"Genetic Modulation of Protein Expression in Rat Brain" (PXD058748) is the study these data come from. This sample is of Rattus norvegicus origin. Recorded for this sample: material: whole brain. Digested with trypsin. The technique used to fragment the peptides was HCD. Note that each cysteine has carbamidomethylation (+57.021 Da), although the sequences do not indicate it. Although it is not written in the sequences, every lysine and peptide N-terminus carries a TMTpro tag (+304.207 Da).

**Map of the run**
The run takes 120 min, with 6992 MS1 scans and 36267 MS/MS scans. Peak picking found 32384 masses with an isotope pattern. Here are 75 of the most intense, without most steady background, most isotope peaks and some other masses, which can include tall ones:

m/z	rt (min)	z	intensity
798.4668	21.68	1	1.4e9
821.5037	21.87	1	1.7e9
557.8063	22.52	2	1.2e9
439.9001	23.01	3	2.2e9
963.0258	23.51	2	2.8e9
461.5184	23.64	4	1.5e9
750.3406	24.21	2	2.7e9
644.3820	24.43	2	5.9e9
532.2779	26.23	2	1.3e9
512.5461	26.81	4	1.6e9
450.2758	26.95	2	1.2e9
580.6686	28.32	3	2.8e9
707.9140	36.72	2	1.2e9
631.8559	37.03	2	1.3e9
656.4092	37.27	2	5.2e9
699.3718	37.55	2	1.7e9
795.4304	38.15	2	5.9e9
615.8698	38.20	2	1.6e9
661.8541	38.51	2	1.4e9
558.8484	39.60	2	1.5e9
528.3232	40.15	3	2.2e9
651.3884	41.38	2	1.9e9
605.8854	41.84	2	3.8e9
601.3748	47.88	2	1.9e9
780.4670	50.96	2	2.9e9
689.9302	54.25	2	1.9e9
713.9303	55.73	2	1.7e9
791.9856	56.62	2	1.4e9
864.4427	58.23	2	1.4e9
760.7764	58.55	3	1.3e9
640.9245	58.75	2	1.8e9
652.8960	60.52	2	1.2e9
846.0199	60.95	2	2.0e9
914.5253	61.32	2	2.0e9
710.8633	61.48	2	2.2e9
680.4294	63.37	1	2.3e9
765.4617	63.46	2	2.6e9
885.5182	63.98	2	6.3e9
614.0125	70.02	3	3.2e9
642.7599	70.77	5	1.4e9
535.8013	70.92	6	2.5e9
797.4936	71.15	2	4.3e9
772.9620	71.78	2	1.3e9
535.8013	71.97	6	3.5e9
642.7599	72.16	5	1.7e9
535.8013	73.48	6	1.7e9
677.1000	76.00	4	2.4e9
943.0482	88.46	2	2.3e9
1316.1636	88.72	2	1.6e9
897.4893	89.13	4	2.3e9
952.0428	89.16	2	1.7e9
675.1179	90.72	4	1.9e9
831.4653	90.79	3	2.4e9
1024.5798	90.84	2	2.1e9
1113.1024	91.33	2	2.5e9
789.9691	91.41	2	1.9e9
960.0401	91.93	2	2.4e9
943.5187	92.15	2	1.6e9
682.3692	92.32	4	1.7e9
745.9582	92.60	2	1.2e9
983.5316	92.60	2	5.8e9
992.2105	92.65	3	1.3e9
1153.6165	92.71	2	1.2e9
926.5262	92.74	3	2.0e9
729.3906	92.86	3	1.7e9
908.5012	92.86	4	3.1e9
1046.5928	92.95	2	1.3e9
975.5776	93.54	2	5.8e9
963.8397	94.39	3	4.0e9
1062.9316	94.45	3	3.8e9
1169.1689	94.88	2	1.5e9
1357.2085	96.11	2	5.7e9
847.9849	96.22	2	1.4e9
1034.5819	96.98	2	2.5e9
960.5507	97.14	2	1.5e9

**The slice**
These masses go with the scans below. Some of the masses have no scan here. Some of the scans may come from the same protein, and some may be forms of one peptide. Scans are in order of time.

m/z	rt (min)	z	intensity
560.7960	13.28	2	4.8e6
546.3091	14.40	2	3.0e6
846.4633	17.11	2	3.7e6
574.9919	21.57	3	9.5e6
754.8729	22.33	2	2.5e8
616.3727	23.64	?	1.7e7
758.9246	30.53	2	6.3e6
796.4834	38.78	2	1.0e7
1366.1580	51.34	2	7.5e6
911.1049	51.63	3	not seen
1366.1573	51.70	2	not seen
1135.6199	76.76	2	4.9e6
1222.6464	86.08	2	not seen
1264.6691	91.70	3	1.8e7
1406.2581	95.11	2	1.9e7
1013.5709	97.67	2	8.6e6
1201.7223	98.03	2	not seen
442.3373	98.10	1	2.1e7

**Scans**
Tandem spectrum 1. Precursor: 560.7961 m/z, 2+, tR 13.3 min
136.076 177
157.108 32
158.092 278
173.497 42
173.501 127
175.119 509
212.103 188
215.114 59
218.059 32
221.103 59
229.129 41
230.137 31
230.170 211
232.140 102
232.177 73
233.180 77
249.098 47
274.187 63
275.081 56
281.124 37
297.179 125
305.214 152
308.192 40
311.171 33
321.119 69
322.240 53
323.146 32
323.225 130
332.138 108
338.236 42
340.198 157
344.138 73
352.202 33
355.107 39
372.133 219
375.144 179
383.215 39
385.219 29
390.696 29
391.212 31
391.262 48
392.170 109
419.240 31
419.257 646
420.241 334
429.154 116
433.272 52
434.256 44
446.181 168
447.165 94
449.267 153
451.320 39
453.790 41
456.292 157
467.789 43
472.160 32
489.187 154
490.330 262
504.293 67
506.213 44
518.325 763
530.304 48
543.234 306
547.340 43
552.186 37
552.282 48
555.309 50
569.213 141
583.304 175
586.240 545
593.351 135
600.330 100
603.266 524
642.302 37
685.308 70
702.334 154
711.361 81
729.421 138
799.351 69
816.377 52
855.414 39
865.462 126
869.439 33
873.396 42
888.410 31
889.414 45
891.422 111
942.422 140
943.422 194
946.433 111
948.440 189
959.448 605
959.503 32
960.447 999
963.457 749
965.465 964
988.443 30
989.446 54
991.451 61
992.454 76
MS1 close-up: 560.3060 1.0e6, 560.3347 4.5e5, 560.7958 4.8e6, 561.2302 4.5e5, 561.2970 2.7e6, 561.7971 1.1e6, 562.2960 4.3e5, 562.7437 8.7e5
Fragment annotation:
175.12 → y1
232.14 → y2
392.17 → y3
506.21 → y4
603.27 → y5
702.33 → y6
419.26 → b1
518.33 → b2
729.42 → b4
157.11 → y1-H2O
158.09 → y1-NH3
215.11 → y2-NH3
375.14 → y3-NH3
489.19 → y4-NH3
586.24 → y5-NH3
685.31 → y6-NH3
391.26 → a1
490.33 → a2
552.28 → prec-NH3^2
311.17 → internal VPN
372.13 → internal PNC
429.15 → internal PNCG
305.21 → intact tag
Candidates, best first:
  NVPNCGR, 99%
Source protein: Fibulin-1 (Fbln1, D3ZQ25)

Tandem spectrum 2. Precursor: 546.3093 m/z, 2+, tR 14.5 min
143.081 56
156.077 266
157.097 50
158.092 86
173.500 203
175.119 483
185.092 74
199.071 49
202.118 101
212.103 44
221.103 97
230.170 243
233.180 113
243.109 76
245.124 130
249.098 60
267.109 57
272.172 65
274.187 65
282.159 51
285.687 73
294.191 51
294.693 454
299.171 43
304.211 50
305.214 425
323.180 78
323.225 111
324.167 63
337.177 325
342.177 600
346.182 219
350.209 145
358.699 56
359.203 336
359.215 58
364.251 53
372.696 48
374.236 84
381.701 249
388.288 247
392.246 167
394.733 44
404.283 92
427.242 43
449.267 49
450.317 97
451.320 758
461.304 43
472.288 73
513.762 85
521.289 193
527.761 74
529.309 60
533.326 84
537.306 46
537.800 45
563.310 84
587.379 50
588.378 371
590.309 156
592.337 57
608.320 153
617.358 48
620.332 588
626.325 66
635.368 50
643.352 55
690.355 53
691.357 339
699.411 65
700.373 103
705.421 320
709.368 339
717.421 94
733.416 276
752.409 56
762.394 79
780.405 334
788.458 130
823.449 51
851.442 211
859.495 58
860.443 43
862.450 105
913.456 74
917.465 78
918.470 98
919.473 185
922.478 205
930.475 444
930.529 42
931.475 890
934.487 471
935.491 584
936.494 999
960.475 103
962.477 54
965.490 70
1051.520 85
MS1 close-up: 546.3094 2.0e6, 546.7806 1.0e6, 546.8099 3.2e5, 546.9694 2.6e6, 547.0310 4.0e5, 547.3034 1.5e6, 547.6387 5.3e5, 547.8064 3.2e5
Fragment annotation:
175.12 → y1
359.20 → y3
472.29 → y4
529.31 → y5
643.35 → y6
700.37 → y7
392.25 → b1
449.27 → b2
563.31 → b3
620.33 → b4
733.42 → b5
158.09 → y1-NH3
245.12 → y2-NH3
342.18 → y3-NH3
626.33 → y6-NH3
364.25 → a1
592.34 → a4
705.42 → a5
537.31 → prec-H2O^2
537.80 → prec-NH3^2
305.21 → intact tag
Candidates, best first:
  SGNGIPSR, 99%
Source protein: Ubiquitin conjugation factor E4 A (Ube4a, Q6P7A2)
Further peaks fit a co-eluting peptide: SESTAAAEHK [z=3] - y1 451.32, b2 521.29, y2 588.38, b3 608.32, b4 709.37, y3 717.42, b5 780.41, y4 788.46, b6 851.44, y5 859.50, b7 922.48, y6 930.53, b8 1051.52

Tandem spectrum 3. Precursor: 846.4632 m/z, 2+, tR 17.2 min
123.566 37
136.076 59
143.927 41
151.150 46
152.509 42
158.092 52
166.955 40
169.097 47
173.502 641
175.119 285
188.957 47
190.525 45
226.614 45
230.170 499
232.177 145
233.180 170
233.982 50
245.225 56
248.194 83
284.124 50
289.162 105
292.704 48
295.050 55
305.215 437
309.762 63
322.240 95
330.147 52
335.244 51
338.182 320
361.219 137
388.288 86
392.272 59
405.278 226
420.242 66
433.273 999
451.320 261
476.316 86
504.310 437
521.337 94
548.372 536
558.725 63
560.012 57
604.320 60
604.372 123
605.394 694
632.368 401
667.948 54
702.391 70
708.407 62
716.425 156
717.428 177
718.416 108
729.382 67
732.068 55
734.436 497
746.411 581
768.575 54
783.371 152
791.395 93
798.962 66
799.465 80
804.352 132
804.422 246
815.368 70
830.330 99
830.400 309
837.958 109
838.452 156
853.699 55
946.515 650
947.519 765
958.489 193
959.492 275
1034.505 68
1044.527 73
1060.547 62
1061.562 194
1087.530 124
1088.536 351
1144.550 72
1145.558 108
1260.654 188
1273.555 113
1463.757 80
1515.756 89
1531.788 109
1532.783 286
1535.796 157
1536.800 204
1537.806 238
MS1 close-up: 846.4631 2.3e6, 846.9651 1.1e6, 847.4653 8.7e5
Fragment annotation:
451.32 → y1
548.37 → y2
605.39 → y3
734.44 → y4
946.52 → y6
433.27 → b1
504.31 → b2
632.37 → b3
746.41 → b4
958.49 → b6
1087.53 → b7
1144.55 → b8
716.43 → y4-H2O
729.38 → b4-NH3
405.28 → a1
476.32 → a2
604.37 → a3
718.42 → a4
284.12 → internal EGP
305.22 → intact tag
947.52 → y6 M+1
Candidates, best first:
  QAQNPDEGPK, 99%
Source protein: Adaptin ear-binding coat-associated protein 2 (Necap2, Q6P756)

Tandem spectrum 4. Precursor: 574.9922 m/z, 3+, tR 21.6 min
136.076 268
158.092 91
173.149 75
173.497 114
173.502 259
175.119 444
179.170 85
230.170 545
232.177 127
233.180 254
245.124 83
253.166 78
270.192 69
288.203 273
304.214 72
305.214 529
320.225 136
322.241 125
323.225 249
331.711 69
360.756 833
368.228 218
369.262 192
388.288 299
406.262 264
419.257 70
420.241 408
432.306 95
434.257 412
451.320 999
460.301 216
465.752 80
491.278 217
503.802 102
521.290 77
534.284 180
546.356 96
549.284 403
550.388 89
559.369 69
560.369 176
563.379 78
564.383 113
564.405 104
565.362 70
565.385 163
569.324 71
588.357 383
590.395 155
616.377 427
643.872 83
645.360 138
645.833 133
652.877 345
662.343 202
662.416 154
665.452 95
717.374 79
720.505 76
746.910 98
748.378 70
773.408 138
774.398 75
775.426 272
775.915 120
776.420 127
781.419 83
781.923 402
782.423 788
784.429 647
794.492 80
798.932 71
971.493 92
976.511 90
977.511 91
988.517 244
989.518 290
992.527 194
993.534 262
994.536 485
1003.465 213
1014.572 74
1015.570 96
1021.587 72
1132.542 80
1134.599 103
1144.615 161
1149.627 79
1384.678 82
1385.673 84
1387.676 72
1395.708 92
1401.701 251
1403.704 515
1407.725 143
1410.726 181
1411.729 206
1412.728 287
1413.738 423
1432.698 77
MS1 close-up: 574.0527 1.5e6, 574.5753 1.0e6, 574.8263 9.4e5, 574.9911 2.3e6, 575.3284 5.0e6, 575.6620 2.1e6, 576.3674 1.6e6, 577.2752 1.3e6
Fragment annotation:
451.32 → y1
304.21 → y2^2
720.51 → y3
360.76 → y3^2
503.80 → y6^2
645.36 → y9^2
434.26 → b1
491.28 → b2
717.37 → b4
774.40 → b5
1003.47 → b7
590.40 → y2-NH3
406.26 → a1
305.21 → intact tag
Candidates, best first:
  EGPEGNDIRK, 99%
Source protein: AMP deaminase 3 (Ampd3, O09178)

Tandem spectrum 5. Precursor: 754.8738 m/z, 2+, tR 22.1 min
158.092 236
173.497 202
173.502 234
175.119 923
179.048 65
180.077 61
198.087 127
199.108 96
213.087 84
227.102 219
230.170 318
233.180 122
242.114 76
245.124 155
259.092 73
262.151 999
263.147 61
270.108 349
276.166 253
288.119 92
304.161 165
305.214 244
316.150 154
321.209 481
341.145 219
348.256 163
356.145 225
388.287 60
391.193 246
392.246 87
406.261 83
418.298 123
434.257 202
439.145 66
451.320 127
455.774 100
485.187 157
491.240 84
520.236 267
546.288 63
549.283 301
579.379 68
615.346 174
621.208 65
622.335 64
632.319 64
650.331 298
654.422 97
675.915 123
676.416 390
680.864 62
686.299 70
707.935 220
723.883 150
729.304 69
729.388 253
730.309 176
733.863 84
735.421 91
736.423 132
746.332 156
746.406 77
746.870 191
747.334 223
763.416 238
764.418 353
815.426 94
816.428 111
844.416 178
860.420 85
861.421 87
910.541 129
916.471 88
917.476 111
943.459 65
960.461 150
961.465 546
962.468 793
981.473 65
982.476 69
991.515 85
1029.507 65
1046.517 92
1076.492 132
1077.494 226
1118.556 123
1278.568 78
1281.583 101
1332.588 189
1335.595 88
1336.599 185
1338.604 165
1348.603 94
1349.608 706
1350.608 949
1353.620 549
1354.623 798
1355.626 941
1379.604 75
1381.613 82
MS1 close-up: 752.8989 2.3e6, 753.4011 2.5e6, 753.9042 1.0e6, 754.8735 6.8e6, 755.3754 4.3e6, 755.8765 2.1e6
Fragment annotation:
175.12 → y1
262.15 → y2
391.19 → y3
520.24 → y4
746.33 → y6
960.46 → y8
434.26 → b1
549.28 → b2
650.33 → b3
763.42 → b4
1118.56 → b7
158.09 → y1-NH3
245.12 → y2-NH3
729.30 → y6-NH3
632.32 → b3-H2O
406.26 → a1
622.34 → a3
735.42 → a4
356.15 → internal PEE
485.19 → internal PEEE
305.21 → intact tag
Candidates, best first:
  EDTLPEEESR, 99%
Source protein: Erythrocyte membrane protein band 4.1-like 2 (Epb41l2, A0A0G2K162)

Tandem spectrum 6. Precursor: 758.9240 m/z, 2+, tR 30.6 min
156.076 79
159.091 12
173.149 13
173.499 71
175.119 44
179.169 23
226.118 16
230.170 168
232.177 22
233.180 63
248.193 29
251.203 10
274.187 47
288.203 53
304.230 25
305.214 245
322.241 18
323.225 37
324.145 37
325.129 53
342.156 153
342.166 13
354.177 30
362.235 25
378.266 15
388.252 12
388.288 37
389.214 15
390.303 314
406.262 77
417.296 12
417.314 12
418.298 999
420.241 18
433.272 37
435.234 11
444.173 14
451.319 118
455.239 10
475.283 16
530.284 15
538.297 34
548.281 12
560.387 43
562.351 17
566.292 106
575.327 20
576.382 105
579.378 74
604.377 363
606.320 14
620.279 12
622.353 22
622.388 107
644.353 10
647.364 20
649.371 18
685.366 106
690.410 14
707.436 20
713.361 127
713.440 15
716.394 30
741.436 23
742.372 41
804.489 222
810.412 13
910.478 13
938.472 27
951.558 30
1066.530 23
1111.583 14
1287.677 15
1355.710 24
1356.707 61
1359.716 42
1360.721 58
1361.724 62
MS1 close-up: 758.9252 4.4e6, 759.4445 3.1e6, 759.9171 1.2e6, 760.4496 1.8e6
Fragment annotation:
451.32 → y1
579.38 → y2
707.44 → y3
804.49 → y4
951.56 → y5
1111.58 → y6
406.26 → b1
566.29 → b2
713.36 → b3
810.41 → b4
938.47 → b5
1066.53 → b6
562.35 → y2-NH3
690.41 → y3-NH3
548.28 → b2-H2O
378.27 → a1
538.30 → a2
685.37 → a3
910.48 → a5
354.18 → internal PQQ
305.21 → intact tag
Candidates, best first:
  TCFPQQK, 99%
Source protein: Dystrobrevin beta (Dtnb, P84060)

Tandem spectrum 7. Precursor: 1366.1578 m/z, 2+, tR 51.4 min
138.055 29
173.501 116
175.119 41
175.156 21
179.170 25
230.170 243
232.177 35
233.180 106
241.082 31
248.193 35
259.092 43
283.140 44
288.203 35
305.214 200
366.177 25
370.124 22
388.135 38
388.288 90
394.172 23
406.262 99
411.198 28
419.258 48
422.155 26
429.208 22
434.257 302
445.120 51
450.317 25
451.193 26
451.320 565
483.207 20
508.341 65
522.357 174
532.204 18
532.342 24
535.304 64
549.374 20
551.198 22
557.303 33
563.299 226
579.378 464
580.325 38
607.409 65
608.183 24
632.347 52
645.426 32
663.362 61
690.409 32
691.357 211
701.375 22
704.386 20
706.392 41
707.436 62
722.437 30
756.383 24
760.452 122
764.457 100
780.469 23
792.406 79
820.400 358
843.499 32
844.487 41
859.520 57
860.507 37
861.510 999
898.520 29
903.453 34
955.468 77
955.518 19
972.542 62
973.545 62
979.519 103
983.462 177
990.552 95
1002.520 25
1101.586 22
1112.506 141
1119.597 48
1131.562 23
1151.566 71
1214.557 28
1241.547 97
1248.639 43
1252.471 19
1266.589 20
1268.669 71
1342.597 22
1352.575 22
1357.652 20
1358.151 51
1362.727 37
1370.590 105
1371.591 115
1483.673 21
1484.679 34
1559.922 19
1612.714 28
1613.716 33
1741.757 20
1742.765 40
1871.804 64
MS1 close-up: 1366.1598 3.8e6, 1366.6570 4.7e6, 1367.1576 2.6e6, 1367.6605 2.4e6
Fragment annotation:
451.32 → y1
522.36 → y2
579.38 → y3
707.44 → y4
764.46 → y5
861.51 → y6
990.55 → y7
1119.60 → y8
1248.64 → y9
434.26 → b1
563.30 → b2
691.36 → b3
820.40 → b4
983.46 → b5
1112.51 → b6
1241.55 → b7
1370.59 → b8
1483.67 → b9
1612.71 → b10
1741.76 → b11
690.41 → y4-NH3
844.49 → y6-NH3
972.54 → y7-H2O
1101.59 → y8-H2O
1352.58 → b8-H2O
406.26 → a1
535.30 → a2
663.36 → a3
792.41 → a4
955.47 → a5
1342.60 → a8
1357.65 → prec-NH3^2
241.08 → internal EE-H2O
259.09 → internal EE
283.14 → internal PGQ
370.12 → internal EEE-H2O
388.14 → internal EEE
411.20 → internal PGQGA
422.16 → internal EYE
551.20 → internal EYEE
305.21 → intact tag
973.55 → y7-H2O M+1
1358.15 → prec-NH3^2 M+1
1371.59 → b8 M+1
1484.68 → b9 M+1
1613.72 → b10 M+1
1742.77 → b11 M+1
Candidates, best first:
  EEQEYEEELEEEPGQGAK, 99%
Source protein: Erythrocyte membrane protein band 4.1-like 2 (Epb41l2, A0A0G2K162)

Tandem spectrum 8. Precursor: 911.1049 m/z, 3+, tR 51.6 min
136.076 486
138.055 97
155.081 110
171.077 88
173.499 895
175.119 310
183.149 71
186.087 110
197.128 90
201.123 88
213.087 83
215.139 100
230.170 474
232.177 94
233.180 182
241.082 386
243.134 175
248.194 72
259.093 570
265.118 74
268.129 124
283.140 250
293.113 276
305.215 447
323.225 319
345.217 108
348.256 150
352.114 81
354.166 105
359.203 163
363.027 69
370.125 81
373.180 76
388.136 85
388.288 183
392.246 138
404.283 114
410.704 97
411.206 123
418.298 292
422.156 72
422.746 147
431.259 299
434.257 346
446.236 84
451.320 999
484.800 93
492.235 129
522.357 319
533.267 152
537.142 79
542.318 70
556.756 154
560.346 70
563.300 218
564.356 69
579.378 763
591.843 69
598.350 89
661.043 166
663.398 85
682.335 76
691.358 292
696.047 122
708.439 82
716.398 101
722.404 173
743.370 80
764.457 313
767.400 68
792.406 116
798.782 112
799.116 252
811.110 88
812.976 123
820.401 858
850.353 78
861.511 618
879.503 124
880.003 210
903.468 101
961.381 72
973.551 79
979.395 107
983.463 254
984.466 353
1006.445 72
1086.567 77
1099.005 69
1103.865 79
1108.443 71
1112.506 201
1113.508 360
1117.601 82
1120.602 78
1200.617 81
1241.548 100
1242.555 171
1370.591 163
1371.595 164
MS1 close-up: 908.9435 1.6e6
Same neutral mass as scan 7, in a different charge state and at about the same time. Recurring here: scan 7's b6, b7, b8, y1, y2, y3, y5 and y6.
Fragment annotation:
451.32 → y1
522.36 → y2
579.38 → y3
764.46 → y5
861.51 → y6
431.26 → y6^2
434.26 → b1
563.30 → b2
691.36 → b3
820.40 → b4
983.46 → b5
1112.51 → b6
1241.55 → b7
1370.59 → b8
422.75 → y6-NH3^2
792.41 → a4
283.14 → internal PGQ
370.13 → internal EEE-H2O
388.14 → internal EEE
422.16 → internal EYE
136.08 → Y immonium
305.22 → intact tag
1371.60 → b8 M+1
Candidates, best first:
  EEQEYEEELEEEPGQGAK, 99%
Source protein: Erythrocyte membrane protein band 4.1-like 2 (Epb41l2, A0A0G2K162)

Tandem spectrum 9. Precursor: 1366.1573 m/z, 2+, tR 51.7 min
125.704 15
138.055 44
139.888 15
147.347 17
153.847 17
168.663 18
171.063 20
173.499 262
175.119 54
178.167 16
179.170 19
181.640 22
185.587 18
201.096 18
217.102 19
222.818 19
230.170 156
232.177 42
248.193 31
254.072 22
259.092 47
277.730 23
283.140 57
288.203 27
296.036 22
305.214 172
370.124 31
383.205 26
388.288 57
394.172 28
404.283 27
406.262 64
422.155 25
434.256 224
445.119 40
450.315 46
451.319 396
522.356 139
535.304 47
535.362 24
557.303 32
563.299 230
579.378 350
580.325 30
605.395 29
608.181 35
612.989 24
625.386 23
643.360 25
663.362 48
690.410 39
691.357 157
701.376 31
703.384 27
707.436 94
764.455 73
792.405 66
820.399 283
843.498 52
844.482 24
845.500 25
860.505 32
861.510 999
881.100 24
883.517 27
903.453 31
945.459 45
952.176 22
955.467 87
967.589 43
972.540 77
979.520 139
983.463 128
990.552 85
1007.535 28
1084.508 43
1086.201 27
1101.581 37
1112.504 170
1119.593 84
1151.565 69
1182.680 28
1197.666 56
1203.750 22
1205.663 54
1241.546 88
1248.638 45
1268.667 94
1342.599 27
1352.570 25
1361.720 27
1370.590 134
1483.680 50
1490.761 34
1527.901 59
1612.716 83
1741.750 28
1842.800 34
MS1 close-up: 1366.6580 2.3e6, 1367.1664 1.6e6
Same precursor as scan 7 and at about the same time. The peaks in common include scan 7's y2, y3, y4, y5, y6, y7, y8 and y9.
Fragment annotation:
451.32 → y1
522.36 → y2
579.38 → y3
707.44 → y4
764.46 → y5
861.51 → y6
990.55 → y7
1119.59 → y8
1248.64 → y9
1361.72 → y10
1490.76 → y11
434.26 → b1
563.30 → b2
691.36 → b3
820.40 → b4
983.46 → b5
1112.50 → b6
1241.55 → b7
1370.59 → b8
1483.68 → b9
1612.72 → b10
1741.75 → b11
690.41 → y4-NH3
844.48 → y6-NH3
972.54 → y7-H2O
1101.58 → y8-H2O
1352.57 → b8-H2O
406.26 → a1
535.30 → a2
663.36 → a3
792.41 → a4
955.47 → a5
1084.51 → a6
1342.60 → a8
259.09 → internal EE
283.14 → internal PGQ
422.16 → internal EYE
305.21 → intact tag
Candidates, best first:
  EEQEYEEELEEEPGQGAK, 99%
Source protein: Erythrocyte membrane protein band 4.1-like 2 (Epb41l2, A0A0G2K162)

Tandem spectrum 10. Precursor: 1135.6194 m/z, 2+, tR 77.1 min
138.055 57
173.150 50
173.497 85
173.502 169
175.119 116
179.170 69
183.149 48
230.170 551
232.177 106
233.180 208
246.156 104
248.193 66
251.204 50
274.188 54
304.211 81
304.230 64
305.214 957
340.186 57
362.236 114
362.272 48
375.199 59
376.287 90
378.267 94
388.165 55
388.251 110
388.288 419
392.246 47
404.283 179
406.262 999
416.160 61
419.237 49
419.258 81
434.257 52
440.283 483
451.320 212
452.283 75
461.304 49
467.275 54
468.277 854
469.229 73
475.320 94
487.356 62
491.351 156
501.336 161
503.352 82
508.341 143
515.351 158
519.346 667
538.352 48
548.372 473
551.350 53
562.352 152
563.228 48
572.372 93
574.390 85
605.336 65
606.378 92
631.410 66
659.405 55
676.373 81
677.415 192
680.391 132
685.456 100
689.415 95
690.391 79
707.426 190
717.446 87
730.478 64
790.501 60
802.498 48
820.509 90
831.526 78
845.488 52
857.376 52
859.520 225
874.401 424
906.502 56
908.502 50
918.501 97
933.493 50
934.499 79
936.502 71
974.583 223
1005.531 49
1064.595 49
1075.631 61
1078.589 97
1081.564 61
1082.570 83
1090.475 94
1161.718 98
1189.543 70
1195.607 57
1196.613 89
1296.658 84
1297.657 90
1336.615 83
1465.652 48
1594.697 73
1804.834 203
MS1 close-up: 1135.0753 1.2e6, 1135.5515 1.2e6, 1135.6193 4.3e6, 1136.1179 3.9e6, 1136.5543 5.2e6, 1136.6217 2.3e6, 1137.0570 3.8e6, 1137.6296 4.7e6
Fragment annotation:
548.37 → y2
677.42 → y3
790.50 → y4
974.58 → y6
1075.63 → y7
406.26 → b1
519.35 → b2
717.45 → b4
934.50 → b6
1081.56 → b7
1195.61 → b8
1296.66 → b9
659.41 → y3-H2O
859.52 → y5-H2O
501.34 → b2-H2O
378.27 → a1
491.35 → a2
906.50 → a6
416.16 → internal PTGC
563.23 → internal PTGCF
305.21 → intact tag
1082.57 → b7 M+1
1297.66 → b9 M+1
Candidates, best first:
  TLPTGCFNTPSIEKP, 99%
Source protein: Laminin subunit gamma-1 (Lamc1, F1MAA7)
Further peaks fit a co-eluting peptide: YPLEEFVTDNQQEEAR [z=2] - y1 175.12, y2 246.16, y3 375.20, y7 874.40, b5 936.50, y9 1090.48, y10 1189.54, y11 1336.62, y12 1465.65, y13 1594.70, y15 1804.83

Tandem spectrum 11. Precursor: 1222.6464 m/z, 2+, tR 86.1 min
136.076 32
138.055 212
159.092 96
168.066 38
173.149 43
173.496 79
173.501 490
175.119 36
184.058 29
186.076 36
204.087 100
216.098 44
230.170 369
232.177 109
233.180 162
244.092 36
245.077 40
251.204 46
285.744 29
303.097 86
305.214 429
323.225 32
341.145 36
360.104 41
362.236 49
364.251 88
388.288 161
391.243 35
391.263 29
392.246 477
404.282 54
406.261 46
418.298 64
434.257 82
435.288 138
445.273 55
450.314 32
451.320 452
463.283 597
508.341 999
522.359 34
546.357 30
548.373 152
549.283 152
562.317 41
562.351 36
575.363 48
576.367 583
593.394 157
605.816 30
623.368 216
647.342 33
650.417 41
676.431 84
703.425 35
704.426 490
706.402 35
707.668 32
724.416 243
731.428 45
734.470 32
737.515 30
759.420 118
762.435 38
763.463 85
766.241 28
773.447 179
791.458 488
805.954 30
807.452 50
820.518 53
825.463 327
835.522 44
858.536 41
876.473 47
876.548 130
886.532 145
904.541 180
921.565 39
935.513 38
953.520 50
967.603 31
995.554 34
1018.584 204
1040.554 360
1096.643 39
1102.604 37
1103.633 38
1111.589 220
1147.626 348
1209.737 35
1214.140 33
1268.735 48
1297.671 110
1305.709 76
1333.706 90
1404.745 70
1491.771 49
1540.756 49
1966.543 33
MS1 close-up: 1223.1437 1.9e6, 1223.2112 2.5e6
Fragment annotation:
451.32 → y1
508.34 → y2
623.37 → y3
724.42 → y4
825.46 → y5
953.52 → y6
1040.55 → y7
1111.59 → y8
1297.67 → y9
1540.76 → y11
392.25 → b1
463.28 → b2
576.37 → b3
704.43 → b4
791.46 → b5
904.54 → b6
1018.58 → b7
1147.63 → b8
1333.71 → b9
1404.75 → b10
1491.77 → b11
706.40 → y4-H2O
807.45 → y5-H2O
935.51 → y6-H2O
445.27 → b2-H2O
773.45 → b5-H2O
886.53 → b6-H2O
364.25 → a1
435.29 → a2
548.37 → a3
676.43 → a4
763.46 → a5
876.55 → a6
1305.71 → a9
1214.14 → prec-NH3^2
216.10 → internal QS
244.09 → internal NE
159.09 → W immonium
305.21 → intact tag
Candidates, best first:
  SALQSINEWASQTTDGK, 99%
Source protein: Serpin H1 (Serpinh1, P29457)

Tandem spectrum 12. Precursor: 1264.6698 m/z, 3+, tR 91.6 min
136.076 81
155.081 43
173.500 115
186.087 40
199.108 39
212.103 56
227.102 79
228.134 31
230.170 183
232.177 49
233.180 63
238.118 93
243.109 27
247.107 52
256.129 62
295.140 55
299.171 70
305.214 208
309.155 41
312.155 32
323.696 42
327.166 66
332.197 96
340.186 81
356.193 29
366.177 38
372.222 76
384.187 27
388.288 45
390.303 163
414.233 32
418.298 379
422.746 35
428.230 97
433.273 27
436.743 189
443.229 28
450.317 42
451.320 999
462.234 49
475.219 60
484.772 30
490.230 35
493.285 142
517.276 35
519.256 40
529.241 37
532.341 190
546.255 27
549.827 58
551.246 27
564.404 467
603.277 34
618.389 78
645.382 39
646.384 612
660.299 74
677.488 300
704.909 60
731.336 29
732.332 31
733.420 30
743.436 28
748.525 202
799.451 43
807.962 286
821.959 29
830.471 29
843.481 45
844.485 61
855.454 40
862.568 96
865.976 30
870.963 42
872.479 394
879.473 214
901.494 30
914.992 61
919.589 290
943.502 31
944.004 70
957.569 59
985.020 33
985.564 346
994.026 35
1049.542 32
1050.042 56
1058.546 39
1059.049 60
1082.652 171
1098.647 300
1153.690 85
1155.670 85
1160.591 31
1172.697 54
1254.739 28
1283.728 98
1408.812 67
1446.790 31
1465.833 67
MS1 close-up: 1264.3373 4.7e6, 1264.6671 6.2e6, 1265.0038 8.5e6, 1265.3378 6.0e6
Fragment annotation:
451.32 → y1
564.40 → y2
677.49 → y3
748.53 → y4
862.57 → y5
919.59 → y6
1082.65 → y7
1153.69 → y8
1254.74 → y9
1408.81 → y11
704.91 → y11^2
1465.83 → y12
733.42 → y12^2
1049.54 → y27^3
418.30 → b1
532.34 → b2
646.38 → b3
743.44 → b4
872.48 → b5
985.56 → b6
1098.65 → b7
1155.67 → b8
1283.73 → b9
1446.79 → b10
855.45 → b5-NH3
390.30 → a1
618.39 → a3
844.49 → a5
957.57 → a6
155.08 → internal GP
186.09 → internal GQ
199.11 → internal PE-CO
212.10 → internal NP
227.10 → internal PE
238.12 → internal PGT-H2O
243.11 → internal GNA
256.13 → internal PGT
299.17 → internal LGQ
327.17 → internal PGTA
340.19 → internal PEL
356.19 → internal GNAL
462.23 → internal LGQY
490.23 → internal PGTAY
136.08 → Y immonium
305.21 → intact tag
Candidates, best first:
  INNPELLGQYM(+15.99)IDAGTEFGPGTAYGNALIK, 99%
Source protein: Endophilin-B1 (Sh3glb1, Q6AYE2)

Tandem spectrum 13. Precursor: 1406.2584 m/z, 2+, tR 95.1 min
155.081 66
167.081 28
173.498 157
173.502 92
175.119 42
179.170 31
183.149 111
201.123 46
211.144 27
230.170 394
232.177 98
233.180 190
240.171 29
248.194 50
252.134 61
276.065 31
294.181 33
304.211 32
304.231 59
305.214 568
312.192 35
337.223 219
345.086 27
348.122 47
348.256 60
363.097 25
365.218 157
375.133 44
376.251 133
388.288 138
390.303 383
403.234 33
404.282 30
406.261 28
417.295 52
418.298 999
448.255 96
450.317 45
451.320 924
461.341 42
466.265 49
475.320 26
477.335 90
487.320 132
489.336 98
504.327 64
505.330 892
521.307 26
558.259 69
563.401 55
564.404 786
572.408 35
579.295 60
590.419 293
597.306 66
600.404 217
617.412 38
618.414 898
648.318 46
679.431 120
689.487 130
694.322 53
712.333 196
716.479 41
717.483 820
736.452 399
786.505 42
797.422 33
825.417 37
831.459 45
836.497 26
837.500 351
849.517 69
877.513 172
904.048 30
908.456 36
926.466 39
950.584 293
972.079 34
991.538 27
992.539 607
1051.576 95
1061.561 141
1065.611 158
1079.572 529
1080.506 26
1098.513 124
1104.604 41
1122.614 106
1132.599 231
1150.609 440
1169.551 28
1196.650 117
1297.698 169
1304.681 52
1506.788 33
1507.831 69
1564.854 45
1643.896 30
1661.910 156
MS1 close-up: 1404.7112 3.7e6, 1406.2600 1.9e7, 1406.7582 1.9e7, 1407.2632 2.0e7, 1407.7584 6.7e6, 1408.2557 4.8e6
Fragment annotation:
451.32 → y1
564.40 → y2
679.43 → y3
736.45 → y4
837.50 → y5
950.58 → y6
1065.61 → y7
1196.65 → y8
1297.70 → y9
1507.83 → y11
1564.85 → y12
1661.91 → y13
831.46 → y13^2
418.30 → b1
505.33 → b2
618.41 → b3
717.48 → b4
877.51 → b5
992.54 → b6
1079.57 → b7
1150.61 → b8
1304.68 → b10
1643.90 → y13-H2O
487.32 → b2-H2O
600.40 → b3-H2O
1061.56 → b7-H2O
1132.60 → b8-H2O
390.30 → a1
477.34 → a2
590.42 → a3
689.49 → a4
849.52 → a5
1051.58 → a7
1122.61 → a8
155.08 → internal PG
183.15 → internal PI-CO
201.12 → internal SL
211.14 → internal PI
252.13 → internal PGP
276.07 → internal CD
294.18 → internal PIT-H2O
312.19 → internal PIT
345.09 → internal CDS-H2O
348.12 → internal TMD
363.10 → internal CDS
365.22 → internal PGPI
375.13 → internal VCD
466.27 → internal PGPIT
558.26 → internal PITMD
597.31 → internal PGPITM
305.21 → intact tag
Candidates, best first:
  LSLVCDSAPGPITMDLTGDLK, 99%
Source protein: Rho GDP dissociation inhibitor beta (Arhgdib, A0A8I5ZXI2)

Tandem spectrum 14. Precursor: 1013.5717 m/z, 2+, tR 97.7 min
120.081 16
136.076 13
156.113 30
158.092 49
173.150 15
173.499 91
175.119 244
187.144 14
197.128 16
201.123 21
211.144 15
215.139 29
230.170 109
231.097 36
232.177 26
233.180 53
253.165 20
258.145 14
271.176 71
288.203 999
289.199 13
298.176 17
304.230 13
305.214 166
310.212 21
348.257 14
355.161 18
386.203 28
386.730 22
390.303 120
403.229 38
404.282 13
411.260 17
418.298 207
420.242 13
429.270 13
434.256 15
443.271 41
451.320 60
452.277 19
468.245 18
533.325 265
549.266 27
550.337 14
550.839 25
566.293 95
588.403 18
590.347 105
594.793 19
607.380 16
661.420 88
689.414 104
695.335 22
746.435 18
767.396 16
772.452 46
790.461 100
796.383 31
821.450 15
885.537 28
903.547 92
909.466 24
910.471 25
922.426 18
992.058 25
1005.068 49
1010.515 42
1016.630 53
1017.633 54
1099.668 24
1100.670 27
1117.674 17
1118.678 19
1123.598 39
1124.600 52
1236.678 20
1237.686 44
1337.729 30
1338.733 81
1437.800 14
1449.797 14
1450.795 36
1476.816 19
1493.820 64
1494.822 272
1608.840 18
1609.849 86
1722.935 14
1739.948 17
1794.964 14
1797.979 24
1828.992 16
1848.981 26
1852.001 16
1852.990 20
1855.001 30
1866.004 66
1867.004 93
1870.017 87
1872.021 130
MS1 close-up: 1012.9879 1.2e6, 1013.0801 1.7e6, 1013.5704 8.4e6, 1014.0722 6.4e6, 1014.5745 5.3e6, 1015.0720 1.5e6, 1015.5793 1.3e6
Fragment annotation:
175.12 → y1
288.20 → y2
403.23 → y3
566.29 → y4
695.34 → y5
796.38 → y6
909.47 → y7
1010.52 → y8
1123.60 → y9
1236.68 → y10
1337.73 → y11
1493.82 → y13
1608.84 → y14
418.30 → b1
533.33 → b2
590.35 → b3
689.41 → b4
790.46 → b5
903.55 → b6
1016.63 → b7
1117.67 → b8
158.09 → y1-NH3
271.18 → y2-NH3
386.20 → y3-NH3
549.27 → y4-NH3
772.45 → b5-H2O
885.54 → b6-H2O
1099.67 → b8-H2O
390.30 → a1
661.42 → a4
187.14 → internal TL-CO
197.13 → internal TL-H2O
201.12 → internal VT
215.14 → internal TL
231.10 → internal TE
258.15 → internal GVT
429.27 → internal TLLT
136.08 → Y immonium
305.21 → intact tag
910.47 → y7 M+1
1017.63 → b7 M+1
1100.67 → b8-H2O M+1
1118.68 → b8 M+1
1124.60 → y9 M+1
Candidates, best first:
  LDGVTLLTLTEYDLR, 99%
Source protein: Sphingomyelin synthase-related protein 1 (Samd8, Q641X0)

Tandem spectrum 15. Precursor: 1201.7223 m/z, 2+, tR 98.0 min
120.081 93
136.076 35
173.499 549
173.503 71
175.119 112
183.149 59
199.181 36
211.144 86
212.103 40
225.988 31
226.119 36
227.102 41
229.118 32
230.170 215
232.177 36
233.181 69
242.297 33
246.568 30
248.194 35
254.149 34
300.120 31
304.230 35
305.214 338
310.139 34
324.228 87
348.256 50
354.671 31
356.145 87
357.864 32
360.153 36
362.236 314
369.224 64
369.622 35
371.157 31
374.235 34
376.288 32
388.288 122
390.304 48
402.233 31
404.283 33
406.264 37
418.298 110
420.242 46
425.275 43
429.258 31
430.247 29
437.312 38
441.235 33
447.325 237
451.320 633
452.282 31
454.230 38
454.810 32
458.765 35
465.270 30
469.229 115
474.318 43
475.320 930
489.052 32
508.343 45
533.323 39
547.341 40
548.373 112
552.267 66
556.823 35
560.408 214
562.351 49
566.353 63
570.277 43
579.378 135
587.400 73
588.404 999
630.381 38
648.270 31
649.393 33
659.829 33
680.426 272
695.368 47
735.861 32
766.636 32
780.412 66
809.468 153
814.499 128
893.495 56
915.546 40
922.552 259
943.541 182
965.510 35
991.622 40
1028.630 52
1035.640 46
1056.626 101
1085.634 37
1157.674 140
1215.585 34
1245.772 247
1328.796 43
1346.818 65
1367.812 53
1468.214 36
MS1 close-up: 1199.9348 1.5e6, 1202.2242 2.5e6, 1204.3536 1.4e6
Fragment annotation:
451.32 → y1
579.38 → y2
680.43 → y3
809.47 → y4
922.55 → y5
1035.64 → y6
1245.77 → y8
1346.82 → y9
362.24 → b1
475.32 → b2
588.40 → b3
814.50 → b5
943.54 → b6
1056.63 → b7
1157.67 → b8
1367.81 → b10
562.35 → y2-NH3
447.33 → a2
560.41 → a3
915.55 → a6
1028.63 → a7
183.15 → internal LP-CO
211.14 → internal LP
227.10 → internal PE
324.23 → internal LLP
356.15 → internal PEE
425.28 → internal LTPL
437.31 → internal PLIL
441.24 → internal ELTP
469.23 → internal LPEE
566.35 → internal PLILE
570.28 → internal PEELT
305.21 → intact tag
Candidates, best first:
  GLLPEELTPLILETQK, 99%
Source protein: Electron transfer flavoprotein subunit alpha, mitochondrial (Etfa, P13803)

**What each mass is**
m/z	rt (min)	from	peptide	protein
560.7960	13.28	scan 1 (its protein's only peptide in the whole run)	NVPNCGR	Fbln1 (rests on one peptide)
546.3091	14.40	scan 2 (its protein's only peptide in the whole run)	SGNGIPSR	Ube4a (rests on one peptide)
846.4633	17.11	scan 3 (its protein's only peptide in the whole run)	QAQNPDEGPK	Necap2 (rests on one peptide)
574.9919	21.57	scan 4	EGPEGNDIRK	Ampd3
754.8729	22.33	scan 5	EDTLPEEESR	Epb41l2
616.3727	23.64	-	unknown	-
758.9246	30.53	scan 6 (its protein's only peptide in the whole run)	TCFPQQK	Dtnb (rests on one peptide)
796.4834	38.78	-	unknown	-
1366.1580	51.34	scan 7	EEQEYEEELEEEPGQGAK	Epb41l2
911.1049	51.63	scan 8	EEQEYEEELEEEPGQGAK	Epb41l2
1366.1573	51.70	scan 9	EEQEYEEELEEEPGQGAK	Epb41l2
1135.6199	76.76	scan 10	TLPTGCFNTPSIEKP	Lamc1
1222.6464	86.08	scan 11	SALQSINEWASQTTDGK	Serpinh1
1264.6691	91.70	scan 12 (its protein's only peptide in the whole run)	INNPELLGQYM(+15.99)IDAGTEFGPGTAYGNALIK	Sh3glb1 (rests on one peptide)
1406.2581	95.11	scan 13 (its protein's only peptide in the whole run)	LSLVCDSAPGPITMDLTGDLK	Arhgdib (rests on one peptide)
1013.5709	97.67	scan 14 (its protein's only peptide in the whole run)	LDGVTLLTLTEYDLR	Samd8 (rests on one peptide)
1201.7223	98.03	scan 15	GLLPEELTPLILETQK	Etfa
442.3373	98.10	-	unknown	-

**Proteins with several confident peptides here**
- Scans 5, 7, 8 and 9: 2 peptides of Erythrocyte membrane protein band 4.1-like 2 (Epb41l2, A0A0G2K162). These scans cover residues 115-124 and 812-829 of its 1048 residues.